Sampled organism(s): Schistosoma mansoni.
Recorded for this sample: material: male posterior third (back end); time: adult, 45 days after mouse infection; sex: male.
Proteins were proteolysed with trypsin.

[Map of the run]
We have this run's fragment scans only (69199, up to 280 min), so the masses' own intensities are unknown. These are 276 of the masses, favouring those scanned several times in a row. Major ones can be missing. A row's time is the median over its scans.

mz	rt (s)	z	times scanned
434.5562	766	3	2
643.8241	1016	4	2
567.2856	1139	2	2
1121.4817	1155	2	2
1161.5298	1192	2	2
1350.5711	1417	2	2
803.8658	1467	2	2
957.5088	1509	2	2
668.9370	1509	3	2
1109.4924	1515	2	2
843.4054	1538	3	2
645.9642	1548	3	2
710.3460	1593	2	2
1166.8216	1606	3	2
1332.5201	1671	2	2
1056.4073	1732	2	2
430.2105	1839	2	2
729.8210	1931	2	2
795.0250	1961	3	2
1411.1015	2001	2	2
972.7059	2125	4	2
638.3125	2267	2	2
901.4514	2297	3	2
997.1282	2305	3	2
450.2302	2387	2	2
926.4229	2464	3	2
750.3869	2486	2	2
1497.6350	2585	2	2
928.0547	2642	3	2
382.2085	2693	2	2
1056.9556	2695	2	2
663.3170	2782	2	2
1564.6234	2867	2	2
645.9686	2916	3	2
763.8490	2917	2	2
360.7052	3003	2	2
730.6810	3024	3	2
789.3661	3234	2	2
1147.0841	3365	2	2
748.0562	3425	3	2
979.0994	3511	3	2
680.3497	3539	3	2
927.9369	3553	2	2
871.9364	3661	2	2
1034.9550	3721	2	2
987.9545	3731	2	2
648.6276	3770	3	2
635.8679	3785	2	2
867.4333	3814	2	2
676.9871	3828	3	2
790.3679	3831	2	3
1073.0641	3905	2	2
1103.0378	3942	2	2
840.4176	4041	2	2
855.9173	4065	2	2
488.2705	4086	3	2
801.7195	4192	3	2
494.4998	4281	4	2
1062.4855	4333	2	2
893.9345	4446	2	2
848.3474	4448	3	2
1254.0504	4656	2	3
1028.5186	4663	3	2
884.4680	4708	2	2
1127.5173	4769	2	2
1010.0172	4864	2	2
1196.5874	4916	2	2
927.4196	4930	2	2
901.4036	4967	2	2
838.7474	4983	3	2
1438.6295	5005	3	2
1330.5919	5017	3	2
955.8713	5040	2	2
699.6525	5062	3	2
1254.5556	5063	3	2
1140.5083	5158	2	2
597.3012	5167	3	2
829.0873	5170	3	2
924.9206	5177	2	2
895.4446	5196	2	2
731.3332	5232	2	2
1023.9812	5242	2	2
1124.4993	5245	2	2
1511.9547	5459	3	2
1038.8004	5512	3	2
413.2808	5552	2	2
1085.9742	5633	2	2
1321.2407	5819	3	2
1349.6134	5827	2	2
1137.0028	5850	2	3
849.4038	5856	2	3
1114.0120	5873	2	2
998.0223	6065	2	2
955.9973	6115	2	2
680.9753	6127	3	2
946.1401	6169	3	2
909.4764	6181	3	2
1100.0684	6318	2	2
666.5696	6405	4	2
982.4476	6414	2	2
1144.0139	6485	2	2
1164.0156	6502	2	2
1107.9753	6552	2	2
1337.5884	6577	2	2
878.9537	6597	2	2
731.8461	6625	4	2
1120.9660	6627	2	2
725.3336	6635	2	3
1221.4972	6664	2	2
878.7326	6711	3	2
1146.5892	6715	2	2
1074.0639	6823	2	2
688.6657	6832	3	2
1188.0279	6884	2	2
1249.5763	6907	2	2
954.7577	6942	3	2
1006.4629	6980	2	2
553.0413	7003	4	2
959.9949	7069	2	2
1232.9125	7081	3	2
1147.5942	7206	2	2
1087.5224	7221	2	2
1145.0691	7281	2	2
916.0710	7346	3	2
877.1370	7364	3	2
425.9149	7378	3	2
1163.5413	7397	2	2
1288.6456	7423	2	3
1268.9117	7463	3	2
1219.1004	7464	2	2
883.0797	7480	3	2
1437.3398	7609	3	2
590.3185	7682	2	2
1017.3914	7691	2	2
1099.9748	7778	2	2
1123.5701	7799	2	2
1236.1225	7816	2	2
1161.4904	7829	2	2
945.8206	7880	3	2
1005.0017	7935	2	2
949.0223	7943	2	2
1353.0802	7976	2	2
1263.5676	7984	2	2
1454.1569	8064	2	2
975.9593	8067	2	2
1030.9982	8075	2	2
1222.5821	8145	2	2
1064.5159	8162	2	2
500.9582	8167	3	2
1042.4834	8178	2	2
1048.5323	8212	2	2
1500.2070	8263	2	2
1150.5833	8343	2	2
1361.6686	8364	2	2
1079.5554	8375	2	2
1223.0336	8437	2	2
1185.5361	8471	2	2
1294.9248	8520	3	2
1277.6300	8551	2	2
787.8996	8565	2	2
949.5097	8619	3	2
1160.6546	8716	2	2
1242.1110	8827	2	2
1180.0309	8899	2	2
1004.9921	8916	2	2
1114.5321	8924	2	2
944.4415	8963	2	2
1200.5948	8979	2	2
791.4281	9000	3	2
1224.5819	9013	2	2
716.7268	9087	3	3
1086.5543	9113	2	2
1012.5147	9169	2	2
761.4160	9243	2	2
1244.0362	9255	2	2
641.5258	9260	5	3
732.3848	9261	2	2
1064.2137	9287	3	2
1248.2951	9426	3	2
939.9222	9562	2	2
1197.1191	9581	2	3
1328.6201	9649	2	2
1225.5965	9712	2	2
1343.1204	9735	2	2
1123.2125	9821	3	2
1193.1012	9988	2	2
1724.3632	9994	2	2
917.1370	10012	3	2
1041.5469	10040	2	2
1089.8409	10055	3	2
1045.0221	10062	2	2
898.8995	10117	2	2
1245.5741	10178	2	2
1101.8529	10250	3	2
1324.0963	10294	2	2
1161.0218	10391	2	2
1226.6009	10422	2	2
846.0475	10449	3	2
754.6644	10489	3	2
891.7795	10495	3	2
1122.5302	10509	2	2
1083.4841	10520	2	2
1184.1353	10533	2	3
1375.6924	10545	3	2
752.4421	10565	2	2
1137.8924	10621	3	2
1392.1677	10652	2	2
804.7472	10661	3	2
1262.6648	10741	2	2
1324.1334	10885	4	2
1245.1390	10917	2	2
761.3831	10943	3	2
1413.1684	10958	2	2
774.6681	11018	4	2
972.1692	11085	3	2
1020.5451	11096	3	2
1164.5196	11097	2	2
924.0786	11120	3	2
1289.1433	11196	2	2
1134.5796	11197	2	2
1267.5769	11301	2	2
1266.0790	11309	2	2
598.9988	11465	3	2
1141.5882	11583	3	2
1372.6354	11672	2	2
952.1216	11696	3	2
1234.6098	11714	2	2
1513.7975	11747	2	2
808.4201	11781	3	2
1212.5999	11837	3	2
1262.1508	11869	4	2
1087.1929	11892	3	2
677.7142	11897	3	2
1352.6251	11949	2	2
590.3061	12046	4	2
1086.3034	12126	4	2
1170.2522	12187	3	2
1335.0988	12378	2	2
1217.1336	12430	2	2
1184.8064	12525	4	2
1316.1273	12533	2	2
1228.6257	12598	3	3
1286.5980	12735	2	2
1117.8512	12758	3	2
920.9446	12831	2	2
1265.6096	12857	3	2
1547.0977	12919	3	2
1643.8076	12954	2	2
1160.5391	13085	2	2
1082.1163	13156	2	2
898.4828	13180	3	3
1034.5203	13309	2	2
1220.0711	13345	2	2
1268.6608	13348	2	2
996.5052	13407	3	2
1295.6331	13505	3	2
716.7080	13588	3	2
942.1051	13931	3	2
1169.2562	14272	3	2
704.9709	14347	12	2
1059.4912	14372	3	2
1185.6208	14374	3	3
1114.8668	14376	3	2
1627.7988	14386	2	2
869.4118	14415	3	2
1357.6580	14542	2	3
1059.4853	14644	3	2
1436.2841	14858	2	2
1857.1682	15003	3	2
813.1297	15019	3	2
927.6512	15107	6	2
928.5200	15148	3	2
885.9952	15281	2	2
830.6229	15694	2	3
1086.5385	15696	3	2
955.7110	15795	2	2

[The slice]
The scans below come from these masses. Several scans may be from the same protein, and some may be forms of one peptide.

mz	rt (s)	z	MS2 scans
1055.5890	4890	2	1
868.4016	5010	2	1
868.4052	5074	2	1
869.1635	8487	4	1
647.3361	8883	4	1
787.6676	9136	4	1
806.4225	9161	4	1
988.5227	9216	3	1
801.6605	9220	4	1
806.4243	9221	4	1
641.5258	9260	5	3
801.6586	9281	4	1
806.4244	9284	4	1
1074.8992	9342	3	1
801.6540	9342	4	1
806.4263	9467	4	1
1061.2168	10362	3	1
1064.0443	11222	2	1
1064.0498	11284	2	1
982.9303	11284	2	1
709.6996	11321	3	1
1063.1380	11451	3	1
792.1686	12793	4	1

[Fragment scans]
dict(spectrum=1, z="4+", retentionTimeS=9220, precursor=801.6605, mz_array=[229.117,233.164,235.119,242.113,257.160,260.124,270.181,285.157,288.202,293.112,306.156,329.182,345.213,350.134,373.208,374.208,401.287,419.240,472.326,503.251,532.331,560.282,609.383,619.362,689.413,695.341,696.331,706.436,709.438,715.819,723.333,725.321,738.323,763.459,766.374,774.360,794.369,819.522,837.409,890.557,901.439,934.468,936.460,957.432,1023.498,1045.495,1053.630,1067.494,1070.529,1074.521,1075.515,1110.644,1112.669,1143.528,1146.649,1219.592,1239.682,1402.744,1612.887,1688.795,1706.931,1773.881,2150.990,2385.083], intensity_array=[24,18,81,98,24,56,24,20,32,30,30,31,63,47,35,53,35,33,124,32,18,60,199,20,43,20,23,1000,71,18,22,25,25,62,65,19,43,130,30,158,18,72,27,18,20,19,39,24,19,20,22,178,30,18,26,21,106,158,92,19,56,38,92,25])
Peptide: TTGIVLDSGDGVTHTVPIYEGYALPHAILR plus a potassium ion in place of a proton (+37.956 Da), site not determined, probability 0.90
Protein: Actin-2 (P53471)
Peak identities:
mz,ion
235.119,internal PH
242.113,b3-H2O
260.124,b3
270.181,internal GIV
288.202,y2
293.112,internal YE
306.156,internal PHA
345.213,y6-NH3++
350.134,internal YEG
373.208,b4
374.208,internal PIY
401.287,y3
419.240,internal ALPH
472.326,y4
503.251,internal PIYE
609.383,y5
689.413,y6-NH3
706.436,y6
723.333,internal PIYEGY
819.522,y7
890.557,y8
901.439,b18++
1053.630,y9
1110.644,y10
1239.682,y11
1402.744,y12
1612.887,y14
1688.795,b17
2150.990,b21
2385.083,b23

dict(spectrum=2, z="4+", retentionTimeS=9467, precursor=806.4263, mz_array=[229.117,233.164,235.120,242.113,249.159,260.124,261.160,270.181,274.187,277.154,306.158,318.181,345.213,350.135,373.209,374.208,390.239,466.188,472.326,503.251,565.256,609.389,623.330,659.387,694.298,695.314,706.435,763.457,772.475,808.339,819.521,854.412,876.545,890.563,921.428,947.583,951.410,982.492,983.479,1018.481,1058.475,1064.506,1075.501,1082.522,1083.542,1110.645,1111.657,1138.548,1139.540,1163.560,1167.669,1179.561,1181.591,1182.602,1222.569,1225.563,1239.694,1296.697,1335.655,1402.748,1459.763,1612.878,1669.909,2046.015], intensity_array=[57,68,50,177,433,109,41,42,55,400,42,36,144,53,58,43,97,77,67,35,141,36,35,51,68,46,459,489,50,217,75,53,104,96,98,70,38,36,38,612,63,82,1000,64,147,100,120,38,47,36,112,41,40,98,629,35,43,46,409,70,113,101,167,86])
Peptide: not identified

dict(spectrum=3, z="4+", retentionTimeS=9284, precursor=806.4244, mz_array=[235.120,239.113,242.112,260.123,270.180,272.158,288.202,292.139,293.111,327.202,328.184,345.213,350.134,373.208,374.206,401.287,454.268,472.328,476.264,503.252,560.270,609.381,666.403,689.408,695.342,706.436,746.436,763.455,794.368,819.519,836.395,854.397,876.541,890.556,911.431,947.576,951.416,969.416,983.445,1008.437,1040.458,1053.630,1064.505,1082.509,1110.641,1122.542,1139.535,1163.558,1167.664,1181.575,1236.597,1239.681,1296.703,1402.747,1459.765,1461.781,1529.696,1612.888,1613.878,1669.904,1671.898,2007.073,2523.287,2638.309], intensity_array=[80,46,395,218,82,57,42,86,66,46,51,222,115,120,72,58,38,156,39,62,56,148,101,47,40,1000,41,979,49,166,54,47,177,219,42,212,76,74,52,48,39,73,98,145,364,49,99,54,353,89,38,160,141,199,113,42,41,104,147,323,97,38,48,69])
Peptide: TTGIVLDSGDGVTH[Carbamidomethyl]TVPIYEGYALPHAILR, probability 0.40; alternatively TTGIVLDSGDGVTHTVPIYEGYALPH[Carbamidomethyl]AILR, probability 0.15
Localization is not certain.
Protein: Actin-2 (P53471), if the peptide is right
Peak identities (first sequence):
mz,ion
235.120,internal PH
242.112,b3-H2O
260.123,b3
270.180,internal GIV
272.158,internal TGI
288.202,y2
293.111,internal YE
328.184,internal VLD
345.213,y6-NH3++
350.134,internal YEG
373.208,b4
374.206,internal PIY
401.287,y3
454.268,b5-H2O
472.328,y4
503.252,internal PIYE
560.270,internal PIYEG
609.381,y5
689.408,y6-NH3
706.436,y6
819.519,y7
890.556,y8
1053.630,y9
1110.641,y10
1239.681,y11
1402.747,y12
1612.888,y14
1613.878,y14 iso1
2007.073,y17
2523.287,y23
2638.309,y24

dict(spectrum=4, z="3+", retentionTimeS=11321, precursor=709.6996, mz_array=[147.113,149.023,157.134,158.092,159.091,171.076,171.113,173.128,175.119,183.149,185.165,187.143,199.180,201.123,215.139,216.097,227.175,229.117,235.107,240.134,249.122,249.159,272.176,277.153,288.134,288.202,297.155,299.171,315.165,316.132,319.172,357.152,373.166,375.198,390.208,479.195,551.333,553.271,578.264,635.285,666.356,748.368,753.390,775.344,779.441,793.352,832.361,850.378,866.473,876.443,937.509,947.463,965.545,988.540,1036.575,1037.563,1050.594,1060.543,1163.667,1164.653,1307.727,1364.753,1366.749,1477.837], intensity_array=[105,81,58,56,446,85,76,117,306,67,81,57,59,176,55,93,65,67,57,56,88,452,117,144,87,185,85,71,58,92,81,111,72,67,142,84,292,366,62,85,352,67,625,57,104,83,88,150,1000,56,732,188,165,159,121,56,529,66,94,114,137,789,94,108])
Peptide: NTPAM[Oxidation]YVGIQAVLSLYASGR, probability 0.75; alternatively NTP[Oxidation]AMYVGIQAVLSLYASGR, probability 0.20
Localization is not certain.
Protein: Actin-2 (P53471)
Peak identities (first sequence):
mz,ion
158.092,y1-NH3
175.119,y1
216.097,b2
299.171,internal GIQ
316.132,internal PAM[Oxidation]
319.172,y3
390.208,y4
479.195,internal PAM[Oxidation]Y
553.271,y5
578.264,internal PAM[Oxidation]YV
635.285,internal PAM[Oxidation]YVG
666.356,y6
753.390,y7
775.344,b7-H2O
793.352,b7
832.361,b8-H2O
850.378,b8
866.473,y8
965.545,y9
1036.575,y10

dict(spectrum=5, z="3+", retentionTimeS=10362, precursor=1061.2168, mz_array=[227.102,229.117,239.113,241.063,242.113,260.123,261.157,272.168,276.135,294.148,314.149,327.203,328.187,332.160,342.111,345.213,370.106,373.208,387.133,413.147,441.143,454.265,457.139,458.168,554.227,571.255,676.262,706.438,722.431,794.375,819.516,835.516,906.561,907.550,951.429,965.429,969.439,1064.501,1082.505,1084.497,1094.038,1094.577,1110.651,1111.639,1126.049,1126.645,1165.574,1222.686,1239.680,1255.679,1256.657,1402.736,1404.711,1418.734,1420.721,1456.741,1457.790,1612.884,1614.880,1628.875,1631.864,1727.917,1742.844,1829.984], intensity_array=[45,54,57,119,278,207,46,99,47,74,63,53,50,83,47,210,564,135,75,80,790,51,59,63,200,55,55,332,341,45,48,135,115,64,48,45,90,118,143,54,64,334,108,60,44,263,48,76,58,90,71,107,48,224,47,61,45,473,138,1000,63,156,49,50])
Peptide: TTGIVLDSGDGVTHTVPIYEGYALP[Oxidation]HAILR, probability 0.35
Protein: Actin-2 (P53471), if the peptide is right
Peak identities:
mz,ion
242.113,b3-H2O
260.123,b3
328.187,internal VLD
345.213,a4
373.208,b4
454.265,b5-H2O
722.431,y6
835.516,y7
906.561,y8
1126.645,y10
1255.679,y11
1418.734,y12
1628.875,y14

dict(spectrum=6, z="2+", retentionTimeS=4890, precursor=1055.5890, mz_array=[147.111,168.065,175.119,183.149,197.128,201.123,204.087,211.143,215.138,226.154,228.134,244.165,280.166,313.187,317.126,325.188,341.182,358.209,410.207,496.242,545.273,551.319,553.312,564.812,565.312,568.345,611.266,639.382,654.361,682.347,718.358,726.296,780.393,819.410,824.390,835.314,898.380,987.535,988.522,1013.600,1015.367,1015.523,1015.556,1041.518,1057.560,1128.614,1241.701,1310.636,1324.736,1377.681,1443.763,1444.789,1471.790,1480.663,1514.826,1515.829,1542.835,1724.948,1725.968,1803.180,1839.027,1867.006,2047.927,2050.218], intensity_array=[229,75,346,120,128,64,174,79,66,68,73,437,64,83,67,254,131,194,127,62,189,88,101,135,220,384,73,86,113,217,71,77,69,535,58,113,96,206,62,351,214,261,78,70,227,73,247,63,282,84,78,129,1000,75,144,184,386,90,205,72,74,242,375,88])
Peptide: RVAPEEHPVLLTEAPLNPK, probability 0.99
Protein: Actin-2 (P53471)
Peak identities:
mz,ion
147.111,y1
183.149,internal PL-CO
197.128,internal PV
211.143,internal PL
215.138,internal LT
226.154,y2-H2O
228.134,internal LN
244.165,y2
325.188,internal PLN
341.182,y3-NH3
358.209,y3
551.319,y5-NH3
553.312,b5
564.812,b10++
568.345,y5
639.382,y6
654.361,a6
682.347,b6
819.410,b7
987.535,a9
1015.523,b9
1128.614,b10
1241.701,b11
1324.736,b12-H2O
1471.790,b13
1514.826,a14
1515.829,a14 iso1
1542.835,b14
1867.006,b17

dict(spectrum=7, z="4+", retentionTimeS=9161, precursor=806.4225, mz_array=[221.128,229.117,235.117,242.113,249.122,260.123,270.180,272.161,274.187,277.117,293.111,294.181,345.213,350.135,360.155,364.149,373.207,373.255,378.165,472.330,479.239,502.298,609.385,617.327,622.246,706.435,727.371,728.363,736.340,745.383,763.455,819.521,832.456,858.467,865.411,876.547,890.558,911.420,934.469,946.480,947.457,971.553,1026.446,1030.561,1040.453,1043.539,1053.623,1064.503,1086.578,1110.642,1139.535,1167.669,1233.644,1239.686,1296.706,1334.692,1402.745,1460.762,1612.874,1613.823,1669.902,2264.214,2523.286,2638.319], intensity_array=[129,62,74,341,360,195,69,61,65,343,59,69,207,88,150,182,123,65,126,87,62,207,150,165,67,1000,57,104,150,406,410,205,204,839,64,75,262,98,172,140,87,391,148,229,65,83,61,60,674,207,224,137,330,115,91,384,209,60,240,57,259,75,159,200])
Peptide: TTGIVLDSGDGVTH[Carbamidomethyl]TVPIYEGYALPHAILR, probability 0.50; alternatively TTGIVLD[Carbamidomethyl]SGDGVTHTVPIYEGYALPHAILR, probability 0.10
Localization is not certain.
Protein: Actin-2 (P53471), if the peptide is right
Peak identities (first sequence):
mz,ion
242.113,b3-H2O
260.123,b3
270.180,internal GIV
272.161,internal TGI
345.213,y6-NH3++
350.135,internal YEG
373.207,b4
472.330,y4
609.385,y5
706.435,y6
819.521,y7
890.558,y8
1053.623,y9
1110.642,y10
1239.686,y11
1402.745,y12
1612.874,y14
2264.214,y20
2523.286,y23
2638.319,y24

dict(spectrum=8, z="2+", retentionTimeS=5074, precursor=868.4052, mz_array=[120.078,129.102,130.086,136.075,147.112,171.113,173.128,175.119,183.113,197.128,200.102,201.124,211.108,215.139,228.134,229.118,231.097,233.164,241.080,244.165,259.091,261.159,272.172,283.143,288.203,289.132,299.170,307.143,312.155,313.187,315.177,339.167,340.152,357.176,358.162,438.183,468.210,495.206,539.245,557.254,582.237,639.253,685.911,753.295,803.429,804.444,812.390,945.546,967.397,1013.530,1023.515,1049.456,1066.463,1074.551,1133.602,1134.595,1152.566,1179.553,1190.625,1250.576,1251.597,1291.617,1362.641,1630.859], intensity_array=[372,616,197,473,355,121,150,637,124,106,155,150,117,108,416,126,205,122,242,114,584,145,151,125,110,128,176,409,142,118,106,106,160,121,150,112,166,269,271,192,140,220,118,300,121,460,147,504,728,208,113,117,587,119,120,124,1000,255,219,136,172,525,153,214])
Peptide: EEVQALVVDNGSGMC[Carbamidomethyl]K, probability 0.99
Protein: Actin-2 (P53471)
Peak identities:
mz,ion
129.102,y1-H2O
130.086,y1-NH3
147.112,y1
231.097,a2
241.080,b2-H2O
259.091,b2
289.132,y2-H2O
299.170,internal VQA
307.143,y2
313.187,internal QAL
339.167,internal EVQ-H2O
340.152,b3-H2O
357.176,internal EVQ
358.162,b3
438.183,y3
468.210,b4-H2O
495.206,y4
539.245,b5-H2O
557.254,b5
582.237,y5
639.253,y6
753.295,y7
967.397,y9
1066.463,y10
1179.553,y11
1250.576,y12

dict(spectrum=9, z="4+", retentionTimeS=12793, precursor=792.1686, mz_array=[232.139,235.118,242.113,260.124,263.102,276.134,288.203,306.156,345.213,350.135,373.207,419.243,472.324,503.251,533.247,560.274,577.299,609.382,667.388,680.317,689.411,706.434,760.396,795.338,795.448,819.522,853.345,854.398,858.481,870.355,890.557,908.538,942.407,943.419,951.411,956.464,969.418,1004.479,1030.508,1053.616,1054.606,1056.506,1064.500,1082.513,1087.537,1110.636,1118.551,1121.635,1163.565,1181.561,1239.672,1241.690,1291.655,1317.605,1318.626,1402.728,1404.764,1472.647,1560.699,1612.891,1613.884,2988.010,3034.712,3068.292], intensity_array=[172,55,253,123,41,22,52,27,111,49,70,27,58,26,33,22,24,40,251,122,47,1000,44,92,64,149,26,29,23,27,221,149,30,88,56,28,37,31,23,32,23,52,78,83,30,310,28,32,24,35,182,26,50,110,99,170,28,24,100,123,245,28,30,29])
Against scan 1, the neutral mass is about 37.97 Da lighter. The peaks in common include scan 1's y5, y6, y7, y8, y9, y10, y11 and y14.
Peptide: TTGIVLDSGDGVTHTVPIYEGYALPHAILR, probability 0.90
Protein: Actin-2 (P53471)
Peak identities:
mz,ion
235.118,internal PH
242.113,b3-H2O
260.124,b3
288.203,y2
306.156,internal PHA
345.213,a4
350.135,internal YEG
373.207,b4
472.324,y4
503.251,internal PIYE
560.274,internal PIYEG
609.382,y5
689.411,y6-NH3
706.434,y6
819.522,y7
890.557,y8
1053.616,y9
1110.636,y10
1239.672,y11
1612.891,y14

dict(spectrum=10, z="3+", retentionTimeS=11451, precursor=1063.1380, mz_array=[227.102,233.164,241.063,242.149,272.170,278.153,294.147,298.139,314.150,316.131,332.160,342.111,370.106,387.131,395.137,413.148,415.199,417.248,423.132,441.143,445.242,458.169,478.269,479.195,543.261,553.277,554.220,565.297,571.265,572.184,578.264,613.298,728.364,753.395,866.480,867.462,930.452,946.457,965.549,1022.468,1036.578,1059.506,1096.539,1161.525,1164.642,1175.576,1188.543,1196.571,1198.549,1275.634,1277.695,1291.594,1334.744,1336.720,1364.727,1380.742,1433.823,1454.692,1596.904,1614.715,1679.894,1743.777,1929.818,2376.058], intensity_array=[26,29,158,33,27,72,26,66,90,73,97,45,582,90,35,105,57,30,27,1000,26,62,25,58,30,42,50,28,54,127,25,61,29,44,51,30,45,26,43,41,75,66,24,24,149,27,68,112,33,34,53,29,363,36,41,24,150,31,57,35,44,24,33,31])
Peptide: C[Pyro-carbamidomethyl]PEAMLQPSFLGMEC[Carbamidomethyl]SGIHETTYSSIMK, probability 0.40
Protein: a variant or close relative of Actin-2 (P53471), if the peptide is right
Peak identities:
mz,ion
227.102,internal PE
241.063,b2
242.149,internal LQ
278.153,y2
298.139,internal PEA
314.150,internal PSF-H2O
332.160,internal PSF
342.111,a3
370.106,b3
413.148,a4
423.132,b4-H2O
441.143,b4
445.242,internal PSFL
478.269,y4
565.297,y5
572.184,b5
728.364,y6
930.452,y8
1022.468,y18++
1059.506,y9
1196.571,y10

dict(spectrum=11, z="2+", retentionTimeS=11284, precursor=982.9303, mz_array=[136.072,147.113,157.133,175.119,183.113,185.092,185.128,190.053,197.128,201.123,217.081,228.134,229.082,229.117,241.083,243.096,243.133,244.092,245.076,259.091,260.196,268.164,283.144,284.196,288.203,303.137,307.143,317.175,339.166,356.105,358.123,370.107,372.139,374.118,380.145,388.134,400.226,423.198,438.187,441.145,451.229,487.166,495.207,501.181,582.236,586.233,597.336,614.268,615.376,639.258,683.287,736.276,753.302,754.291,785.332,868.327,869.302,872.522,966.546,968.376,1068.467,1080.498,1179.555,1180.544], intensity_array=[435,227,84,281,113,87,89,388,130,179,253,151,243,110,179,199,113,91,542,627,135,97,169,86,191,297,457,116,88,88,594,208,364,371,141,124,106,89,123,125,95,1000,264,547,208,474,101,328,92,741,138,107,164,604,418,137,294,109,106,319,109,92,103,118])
Peptide: not identified

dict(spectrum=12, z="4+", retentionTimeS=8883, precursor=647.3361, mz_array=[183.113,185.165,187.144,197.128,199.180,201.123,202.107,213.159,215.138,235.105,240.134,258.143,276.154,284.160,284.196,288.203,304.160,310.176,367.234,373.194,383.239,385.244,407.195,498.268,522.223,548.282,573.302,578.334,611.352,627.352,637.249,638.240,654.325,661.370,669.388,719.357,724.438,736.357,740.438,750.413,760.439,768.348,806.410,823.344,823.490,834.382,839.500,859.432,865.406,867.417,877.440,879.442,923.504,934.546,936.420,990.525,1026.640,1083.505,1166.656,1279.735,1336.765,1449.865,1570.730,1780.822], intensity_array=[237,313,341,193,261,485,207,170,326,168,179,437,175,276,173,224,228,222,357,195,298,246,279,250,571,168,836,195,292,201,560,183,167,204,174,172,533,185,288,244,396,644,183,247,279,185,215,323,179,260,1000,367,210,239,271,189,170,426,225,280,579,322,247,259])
Peptide: GILTLKYPIE[Methyl]HGIVTNWDDMEK, probability 0.20; alternatively GILTLK[Methyl]YPIEHGIVTNWDDMEK, probability 0.15
Localization is not certain.
Protein: Actin-2 (P53471), if the peptide is right
Peak identities (first sequence):
mz,ion
258.143,y2-H2O
276.154,y2
284.196,b3
367.234,b4-H2O
385.244,b4
407.195,y3
522.223,y4
548.282,internal PIE[Methyl]HG
637.249,y5
661.370,internal PIE[Methyl]HGI
1279.735,b11
1336.765,b12
1449.865,b13
1780.822,y15-NH3

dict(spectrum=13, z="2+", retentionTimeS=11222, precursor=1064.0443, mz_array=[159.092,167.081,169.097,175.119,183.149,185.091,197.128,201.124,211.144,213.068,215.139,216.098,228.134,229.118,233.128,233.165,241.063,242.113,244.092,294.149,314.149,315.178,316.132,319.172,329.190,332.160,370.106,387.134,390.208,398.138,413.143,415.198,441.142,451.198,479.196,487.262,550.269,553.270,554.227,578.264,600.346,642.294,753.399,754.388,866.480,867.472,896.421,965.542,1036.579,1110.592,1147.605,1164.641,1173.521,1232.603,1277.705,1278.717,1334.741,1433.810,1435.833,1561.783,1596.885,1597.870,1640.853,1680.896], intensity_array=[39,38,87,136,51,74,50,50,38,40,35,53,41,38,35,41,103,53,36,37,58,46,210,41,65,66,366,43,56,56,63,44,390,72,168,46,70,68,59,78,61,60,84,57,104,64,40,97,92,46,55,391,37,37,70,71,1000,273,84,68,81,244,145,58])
Peptide: NTPAM[Oxidation]YVGIQAVLSLYASGR, probability 0.85; alternatively NTP[Oxidation]AMYVGIQAVLSLYASGR, probability 0.10
Localization is not certain.
Protein: Actin-2 (P53471)
Peak identities (first sequence):
mz,ion
169.097,internal PA
175.119,y1
201.124,internal LS
216.098,b2
316.132,internal PAM[Oxidation]
319.172,y3
390.208,y4
479.196,internal PAM[Oxidation]Y
553.270,y5
578.264,internal PAM[Oxidation]YV
753.399,y7
866.480,y8
965.542,y9
1036.579,y10
1147.605,y11-NH3
1164.641,y11
1277.705,y12
1278.717,y12 iso1
1334.741,y13
1433.810,y14
1596.885,y15

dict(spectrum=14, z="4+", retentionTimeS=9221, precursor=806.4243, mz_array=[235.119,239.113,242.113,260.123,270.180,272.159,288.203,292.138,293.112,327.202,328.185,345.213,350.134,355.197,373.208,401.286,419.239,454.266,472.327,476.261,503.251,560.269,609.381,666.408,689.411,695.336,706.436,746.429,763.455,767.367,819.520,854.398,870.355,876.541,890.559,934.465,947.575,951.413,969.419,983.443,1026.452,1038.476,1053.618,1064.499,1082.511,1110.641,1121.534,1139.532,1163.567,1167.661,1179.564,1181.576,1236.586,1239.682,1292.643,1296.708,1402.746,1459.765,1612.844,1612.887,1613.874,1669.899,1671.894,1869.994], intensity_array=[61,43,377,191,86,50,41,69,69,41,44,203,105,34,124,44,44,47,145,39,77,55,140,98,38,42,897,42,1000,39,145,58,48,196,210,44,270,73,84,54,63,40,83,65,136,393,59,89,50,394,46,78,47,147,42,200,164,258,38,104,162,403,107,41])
Peptide: TTGIVLDSGDGVTH[Carbamidomethyl]TVPIYEGYALPHAILR, probability 0.30; alternatively TTGIVLDSGDGVTHTVPIYEGYALPH[Carbamidomethyl]AILR, probability 0.20; alternatively TTGIVLDSGDGVTHTVPIYE[Carbamidomethyl]GYALPHAILR, probability 0.05
Localization is not certain.
Protein: Actin-2 (P53471), if the peptide is right
Peak identities (first sequence):
mz,ion
235.119,internal PH
242.113,b3-H2O
260.123,b3
270.180,internal GIV
272.159,internal TGI
288.203,y2
293.112,internal YE
328.185,internal VLD
345.213,a4
350.134,internal YEG
355.197,b4-H2O
373.208,b4
401.286,y3
419.239,internal ALPH
454.266,b5-H2O
472.327,y4
503.251,internal PIYE
560.269,internal PIYEG
609.381,y5
689.411,y6-NH3
706.436,y6
819.520,y7
890.559,y8
1053.618,y9
1110.641,y10
1239.682,y11
1402.746,y12
1612.887,y14

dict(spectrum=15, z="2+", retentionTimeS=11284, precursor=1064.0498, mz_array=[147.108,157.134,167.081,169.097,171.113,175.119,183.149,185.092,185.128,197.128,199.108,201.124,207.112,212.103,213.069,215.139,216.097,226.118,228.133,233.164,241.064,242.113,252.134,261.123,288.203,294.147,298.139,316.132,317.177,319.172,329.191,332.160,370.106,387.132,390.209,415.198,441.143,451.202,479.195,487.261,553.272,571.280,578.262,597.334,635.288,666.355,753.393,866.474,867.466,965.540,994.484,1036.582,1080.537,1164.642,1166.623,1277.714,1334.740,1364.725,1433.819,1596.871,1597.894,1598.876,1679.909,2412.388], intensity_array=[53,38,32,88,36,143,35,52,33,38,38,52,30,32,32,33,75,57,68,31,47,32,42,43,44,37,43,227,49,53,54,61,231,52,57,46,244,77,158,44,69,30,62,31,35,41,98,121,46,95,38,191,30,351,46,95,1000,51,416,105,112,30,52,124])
Same precursor as scan 13. Recurring here: that scan's y8, y9, y10, y11, y12, y13, y14 and y15.
Peptide: NTPAM[Oxidation]YVGIQAVLSLYASGR, probability 0.85; alternatively NTP[Oxidation]AMYVGIQAVLSLYASGR, probability 0.15
Localization is not certain.
Protein: Actin-2 (P53471)
Peak identities (first sequence):
mz,ion
169.097,internal PA
171.113,internal GI
175.119,y1
199.108,internal TP
201.124,internal LS
216.097,b2
316.132,internal PAM[Oxidation]
319.172,y3
390.209,y4
479.195,internal PAM[Oxidation]Y
553.272,y5
578.262,internal PAM[Oxidation]YV
635.288,internal PAM[Oxidation]YVG
666.355,y6
753.393,y7
866.474,y8
965.540,y9
1036.582,y10
1164.642,y11
1277.714,y12
1334.740,y13
1433.819,y14
1596.871,y15
1679.909,y16-CH4SO

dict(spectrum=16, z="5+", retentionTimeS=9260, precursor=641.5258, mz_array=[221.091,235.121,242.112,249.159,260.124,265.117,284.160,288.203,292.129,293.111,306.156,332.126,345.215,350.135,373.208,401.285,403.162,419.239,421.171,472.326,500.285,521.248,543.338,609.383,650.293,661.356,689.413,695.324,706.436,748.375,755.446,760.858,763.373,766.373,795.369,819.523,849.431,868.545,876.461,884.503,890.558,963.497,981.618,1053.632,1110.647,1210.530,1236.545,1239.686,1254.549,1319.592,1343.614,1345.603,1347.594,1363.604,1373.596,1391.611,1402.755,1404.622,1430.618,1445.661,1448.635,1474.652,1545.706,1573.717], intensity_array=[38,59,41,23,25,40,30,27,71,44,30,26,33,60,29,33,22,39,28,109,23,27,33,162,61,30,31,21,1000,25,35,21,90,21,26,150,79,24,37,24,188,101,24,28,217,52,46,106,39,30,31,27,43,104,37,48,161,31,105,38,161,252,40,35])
Relative to scan 9, this peptide measures about 37.95 Da heavier. Shared peaks include that scan's y4, y5, y6, y7, y8, y9, y10 and y11.
Peptide: TTGIVLDSGDGVTHTVPIYEGYALPHAILR + a calcium ion in place of two protons (+37.947 Da) (site open), probability 0.90
Protein: Actin-2 (P53471)
Peak identities:
mz,ion
221.091,internal GY
235.121,internal PH
242.112,b3-H2O
260.124,b3
265.117,internal YE-CO
288.203,y2
292.129,internal GYA
293.111,internal YE
306.156,internal PHA
332.126,internal YEG-H2O
345.215,a4
350.135,internal YEG
373.208,b4
401.285,y3
419.239,internal ALPH
421.171,internal EGYA
472.326,y4
609.383,y5
689.413,y6-NH3
706.436,y6
819.523,y7
890.558,y8
1053.632,y9
1110.647,y10
1236.545,b13-H2O
1239.686,y11
1254.549,b13
1373.596,b14-H2O
1391.611,b14
1402.755,y12
1474.652,b15-H2O
1573.717,b16-H2O

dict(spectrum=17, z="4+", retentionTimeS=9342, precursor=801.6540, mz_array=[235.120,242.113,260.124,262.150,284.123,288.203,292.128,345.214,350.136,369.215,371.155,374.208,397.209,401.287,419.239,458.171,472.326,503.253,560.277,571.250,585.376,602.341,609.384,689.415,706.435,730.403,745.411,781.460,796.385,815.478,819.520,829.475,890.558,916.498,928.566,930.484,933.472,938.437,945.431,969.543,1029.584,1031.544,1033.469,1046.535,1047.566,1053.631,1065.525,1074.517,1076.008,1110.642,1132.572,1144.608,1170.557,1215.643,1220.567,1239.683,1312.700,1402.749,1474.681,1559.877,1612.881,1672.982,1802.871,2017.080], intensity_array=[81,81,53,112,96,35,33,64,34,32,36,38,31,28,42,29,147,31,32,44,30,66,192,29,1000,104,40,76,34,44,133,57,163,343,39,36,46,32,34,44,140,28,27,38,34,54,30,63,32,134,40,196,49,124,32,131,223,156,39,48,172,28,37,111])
Peptide: TTGIVLDSGDGVTHTVPIYEGYALPHAILR and a calcium ion in place of two protons (+37.947 Da), position not fixed by the fragments, probability 0.40
Protein: Actin-2 (P53471), if the peptide is right
Peak identities:
mz,ion
235.120,internal PH
242.113,b3-H2O
260.124,b3
288.203,y2
292.128,internal GYA
350.136,internal YEG
374.208,internal PIY
401.287,y3
419.239,internal ALPH
472.326,y4
503.253,internal PIYE
609.384,y5
689.415,y6-NH3
706.435,y6
819.520,y7
890.558,y8
1053.631,y9
1076.008,b21++
1110.642,y10
1239.683,y11
1402.749,y12
1612.881,y14

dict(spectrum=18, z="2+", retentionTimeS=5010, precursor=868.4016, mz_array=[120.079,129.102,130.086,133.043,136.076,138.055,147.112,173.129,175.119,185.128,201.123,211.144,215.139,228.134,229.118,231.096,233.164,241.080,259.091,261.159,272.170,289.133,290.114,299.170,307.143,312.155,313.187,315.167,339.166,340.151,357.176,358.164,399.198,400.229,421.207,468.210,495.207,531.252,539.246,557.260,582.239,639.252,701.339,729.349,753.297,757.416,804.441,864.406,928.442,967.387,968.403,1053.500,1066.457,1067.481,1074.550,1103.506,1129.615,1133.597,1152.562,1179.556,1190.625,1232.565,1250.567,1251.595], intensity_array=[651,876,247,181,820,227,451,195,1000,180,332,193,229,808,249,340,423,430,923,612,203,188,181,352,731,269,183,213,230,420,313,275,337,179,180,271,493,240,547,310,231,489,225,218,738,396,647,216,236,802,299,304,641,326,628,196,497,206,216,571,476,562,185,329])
Same precursor as scan 8. The peaks in common include that scan's y4, y5, y6, y7, y9, y10, y11 and y12.
Peptide: EEVQALVVDNGSGMC[Carbamidomethyl]K, probability 0.99
Protein: Actin-2 (P53471)
Peak identities:
mz,ion
129.102,y1-H2O
130.086,y1-NH3
133.043,imm(C(cam))
147.112,y1
231.096,a2
241.080,b2-H2O
259.091,b2
289.133,y2-H2O
290.114,y2-NH3
299.170,internal VQA
307.143,y2
313.187,internal QAL
339.166,internal EVQ-H2O
340.151,b3-H2O
357.176,internal EVQ
358.164,b3
468.210,b4-H2O
495.207,y4
539.246,b5-H2O
557.260,b5
582.239,y5
639.252,y6
753.297,y7
967.387,y9
1066.457,y10
1179.556,y11
1232.565,y12-H2O
1250.567,y12

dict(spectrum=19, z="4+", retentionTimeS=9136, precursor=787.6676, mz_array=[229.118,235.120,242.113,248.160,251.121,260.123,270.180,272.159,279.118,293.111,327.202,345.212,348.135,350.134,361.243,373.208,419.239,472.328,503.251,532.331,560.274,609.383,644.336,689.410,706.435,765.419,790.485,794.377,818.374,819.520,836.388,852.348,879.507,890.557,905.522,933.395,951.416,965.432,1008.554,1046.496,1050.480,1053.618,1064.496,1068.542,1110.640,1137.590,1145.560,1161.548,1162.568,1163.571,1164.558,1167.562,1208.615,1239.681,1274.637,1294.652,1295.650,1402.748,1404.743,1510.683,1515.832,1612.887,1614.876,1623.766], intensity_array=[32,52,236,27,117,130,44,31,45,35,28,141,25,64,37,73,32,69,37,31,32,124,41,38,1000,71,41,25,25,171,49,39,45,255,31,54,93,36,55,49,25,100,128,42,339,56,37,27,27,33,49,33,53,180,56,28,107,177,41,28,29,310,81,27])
Peptide: no confident match

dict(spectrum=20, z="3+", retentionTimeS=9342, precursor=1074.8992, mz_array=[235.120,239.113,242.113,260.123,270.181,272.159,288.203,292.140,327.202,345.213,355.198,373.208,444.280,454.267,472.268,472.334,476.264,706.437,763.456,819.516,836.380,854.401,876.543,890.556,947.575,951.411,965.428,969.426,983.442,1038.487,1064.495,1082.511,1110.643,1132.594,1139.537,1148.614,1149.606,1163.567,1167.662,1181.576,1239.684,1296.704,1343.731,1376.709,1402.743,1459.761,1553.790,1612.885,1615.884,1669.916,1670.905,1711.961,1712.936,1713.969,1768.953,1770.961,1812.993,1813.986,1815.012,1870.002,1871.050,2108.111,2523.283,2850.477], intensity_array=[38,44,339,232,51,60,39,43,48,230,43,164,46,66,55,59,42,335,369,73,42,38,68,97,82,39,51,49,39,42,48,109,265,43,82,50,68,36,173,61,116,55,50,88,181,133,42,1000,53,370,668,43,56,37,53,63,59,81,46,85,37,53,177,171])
Peptide: unidentified

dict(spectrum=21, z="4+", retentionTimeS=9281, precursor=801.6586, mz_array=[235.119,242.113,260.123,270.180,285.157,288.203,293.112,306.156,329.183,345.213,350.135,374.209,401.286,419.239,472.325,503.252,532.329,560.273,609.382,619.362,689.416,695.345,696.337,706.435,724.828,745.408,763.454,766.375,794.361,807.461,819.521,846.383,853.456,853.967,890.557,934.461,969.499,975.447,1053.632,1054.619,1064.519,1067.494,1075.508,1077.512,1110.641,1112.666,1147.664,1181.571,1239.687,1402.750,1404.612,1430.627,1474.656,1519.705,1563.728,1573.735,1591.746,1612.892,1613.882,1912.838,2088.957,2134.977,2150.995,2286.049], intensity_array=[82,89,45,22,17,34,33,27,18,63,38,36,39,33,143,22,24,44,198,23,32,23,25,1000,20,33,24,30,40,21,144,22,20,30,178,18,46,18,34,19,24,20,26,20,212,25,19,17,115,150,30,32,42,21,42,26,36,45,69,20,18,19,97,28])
Peptide: TTGIVLDSGDGVTHTVPIYEGYALPHAILR plus a potassium ion in place of a proton (+37.956 Da), site not determined, probability 0.40
Protein: Actin-2 (P53471), if the peptide is right
Peak identities:
mz,ion
235.119,internal PH
242.113,b3-H2O
260.123,b3
270.180,internal GIV
288.203,y2
293.112,internal YE
306.156,internal PHA
345.213,y6-NH3++
350.135,internal YEG
374.209,internal PIY
401.286,y3
419.239,internal ALPH
472.325,y4
503.252,internal PIYE
560.273,internal PIYEG
609.382,y5
689.416,y6-NH3
706.435,y6
819.521,y7
890.557,y8
1053.632,y9
1110.641,y10
1239.687,y11
1402.750,y12
1474.656,b15-H2O
1573.735,b16-H2O
1591.746,b16
1612.892,y14
1613.882,y14 iso1
2150.995,b21

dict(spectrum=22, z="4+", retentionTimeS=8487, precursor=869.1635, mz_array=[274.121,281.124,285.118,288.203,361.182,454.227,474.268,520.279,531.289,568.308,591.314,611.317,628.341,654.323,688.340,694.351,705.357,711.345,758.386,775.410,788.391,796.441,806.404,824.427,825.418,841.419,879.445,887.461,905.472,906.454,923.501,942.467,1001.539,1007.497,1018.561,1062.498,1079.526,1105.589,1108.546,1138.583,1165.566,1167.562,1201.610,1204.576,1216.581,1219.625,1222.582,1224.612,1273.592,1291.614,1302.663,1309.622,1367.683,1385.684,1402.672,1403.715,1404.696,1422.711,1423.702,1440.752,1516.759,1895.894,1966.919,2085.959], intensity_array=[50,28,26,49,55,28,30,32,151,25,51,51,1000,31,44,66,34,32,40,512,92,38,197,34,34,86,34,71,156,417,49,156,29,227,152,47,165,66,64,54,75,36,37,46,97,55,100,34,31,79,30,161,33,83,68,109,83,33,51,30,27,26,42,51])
Peptide: YPIE[Methyl]HGIVTNWDDM[Oxidation]EKIWHHTFYNELR, probability 0.80
Protein: Actin-2 (P53471), if the peptide is right
Peak identities:
mz,ion
288.203,y2
531.289,y4
654.323,b5
694.351,y5
711.345,b6
824.427,b7
841.419,y6
923.501,b8
942.467,y7
1062.498,y8-NH3
1079.526,y8
1138.583,b10
1216.581,y9
1402.672,y10

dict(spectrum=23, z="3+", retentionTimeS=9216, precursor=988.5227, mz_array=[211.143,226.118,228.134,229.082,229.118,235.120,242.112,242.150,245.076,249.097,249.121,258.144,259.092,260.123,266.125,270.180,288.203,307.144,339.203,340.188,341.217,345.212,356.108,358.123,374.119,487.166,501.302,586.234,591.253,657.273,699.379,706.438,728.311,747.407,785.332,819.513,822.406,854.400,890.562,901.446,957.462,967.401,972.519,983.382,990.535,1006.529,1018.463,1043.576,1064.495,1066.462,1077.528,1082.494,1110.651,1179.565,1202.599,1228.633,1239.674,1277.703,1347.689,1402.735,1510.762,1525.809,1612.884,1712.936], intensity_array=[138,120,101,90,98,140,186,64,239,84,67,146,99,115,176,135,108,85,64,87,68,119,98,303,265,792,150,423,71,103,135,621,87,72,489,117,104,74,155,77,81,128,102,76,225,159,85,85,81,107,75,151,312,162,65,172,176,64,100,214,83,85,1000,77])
Relative to scan 9, the neutral mass is about 202.10 Da lighter. The peaks in common include that scan's y2, y6, y7, y8, y10, y11 and y14.
Peptide: GIVLDSGDGVTHTVPIYEGYALPHAILR, probability 0.90
Protein: Actin-2 (P53471)
Peak identities:
mz,ion
258.144,internal GVT
270.180,b3
288.203,y2
345.212,y6-NH3++
706.438,y6
819.513,y7
890.562,y8
1110.651,y10
1239.674,y11
1347.689,y25++
1402.735,y12
1612.884,y14

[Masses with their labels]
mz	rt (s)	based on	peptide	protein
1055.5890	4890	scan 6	RVAPEEHPVLLTEAPLNPK	Actin-2 (P53471)
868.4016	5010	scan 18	EEVQALVVDNGSGMC[Carbamidomethyl]K	Actin-2 (P53471)
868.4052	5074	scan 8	EEVQALVVDNGSGMC[Carbamidomethyl]K	Actin-2 (P53471)
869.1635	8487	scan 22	YPIE[Methyl]HGIVTNWDDM[Oxidation]EKIWHHTFYNELR (uncertain)	Actin-2 (P53471), if the peptide is right
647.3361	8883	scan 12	GILTLKYPIE[Methyl]HGIVTNWDDMEK (only a guess)	Actin-2 (P53471), if the peptide is right
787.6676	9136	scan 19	unlabelled	-
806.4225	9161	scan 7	TTGIVLDSGDGVTH[Carbamidomethyl]TVPIYEGYALPHAILR (only a guess)	Actin-2 (P53471), if the peptide is right
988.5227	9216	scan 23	GIVLDSGDGVTHTVPIYEGYALPHAILR	Actin-2 (P53471)
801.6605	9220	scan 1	TTGIVLDSGDGVTHTVPIYEGYALPHAILR plus a potassium ion in place of a proton (+37.956 Da), site not determined	Actin-2 (P53471)
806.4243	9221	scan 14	TTGIVLDSGDGVTH[Carbamidomethyl]TVPIYEGYALPHAILR (only a guess)	Actin-2 (P53471), if the peptide is right
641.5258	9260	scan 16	TTGIVLDSGDGVTHTVPIYEGYALPHAILR with a calcium ion in place of two protons (+37.947 Da) (unlocalised)	Actin-2 (P53471)
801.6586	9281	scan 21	TTGIVLDSGDGVTHTVPIYEGYALPHAILR with a potassium ion in place of a proton (+37.956 Da); the site is not settled (only a guess)	Actin-2 (P53471), if the peptide is right
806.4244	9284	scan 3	TTGIVLDSGDGVTH[Carbamidomethyl]TVPIYEGYALPHAILR (only a guess)	Actin-2 (P53471), if the peptide is right
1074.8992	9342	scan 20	unlabelled	-
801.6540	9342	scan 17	TTGIVLDSGDGVTHTVPIYEGYALPHAILR, carrying a calcium ion in place of two protons (+37.947 Da) at an undetermined site (only a guess)	Actin-2 (P53471), if the peptide is right
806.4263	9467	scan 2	unlabelled	-
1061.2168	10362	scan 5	TTGIVLDSGDGVTHTVPIYEGYALP[Oxidation]HAILR (only a guess)	Actin-2 (P53471), if the peptide is right
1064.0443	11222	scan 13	NTPAM[Oxidation]YVGIQAVLSLYASGR (site uncertain)	Actin-2 (P53471)
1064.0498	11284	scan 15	NTPAM[Oxidation]YVGIQAVLSLYASGR (site uncertain)	Actin-2 (P53471)
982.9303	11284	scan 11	unlabelled	-
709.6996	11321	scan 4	NTPAM[Oxidation]YVGIQAVLSLYASGR (site uncertain)	Actin-2 (P53471)
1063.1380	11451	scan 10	C[Pyro-carbamidomethyl]PEAMLQPSFLGMEC[Carbamidomethyl]SGIHETTYSSIMK (only a guess)	a variant or close relative of Actin-2 (P53471), if the peptide is right
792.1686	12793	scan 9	TTGIVLDSGDGVTHTVPIYEGYALPHAILR	Actin-2 (P53471)

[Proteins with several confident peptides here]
- Scans 1, 4, 6, 8, 9, 13, 15, 16, 18 and 23: 5 peptides of Actin-2 (P53471). These scans cover residues 4-19, 96-114 and 129-178 of its 376 residues. Scans 3, 5, 7, 10, 12, 14, 17, 21 and 22 may belong here too.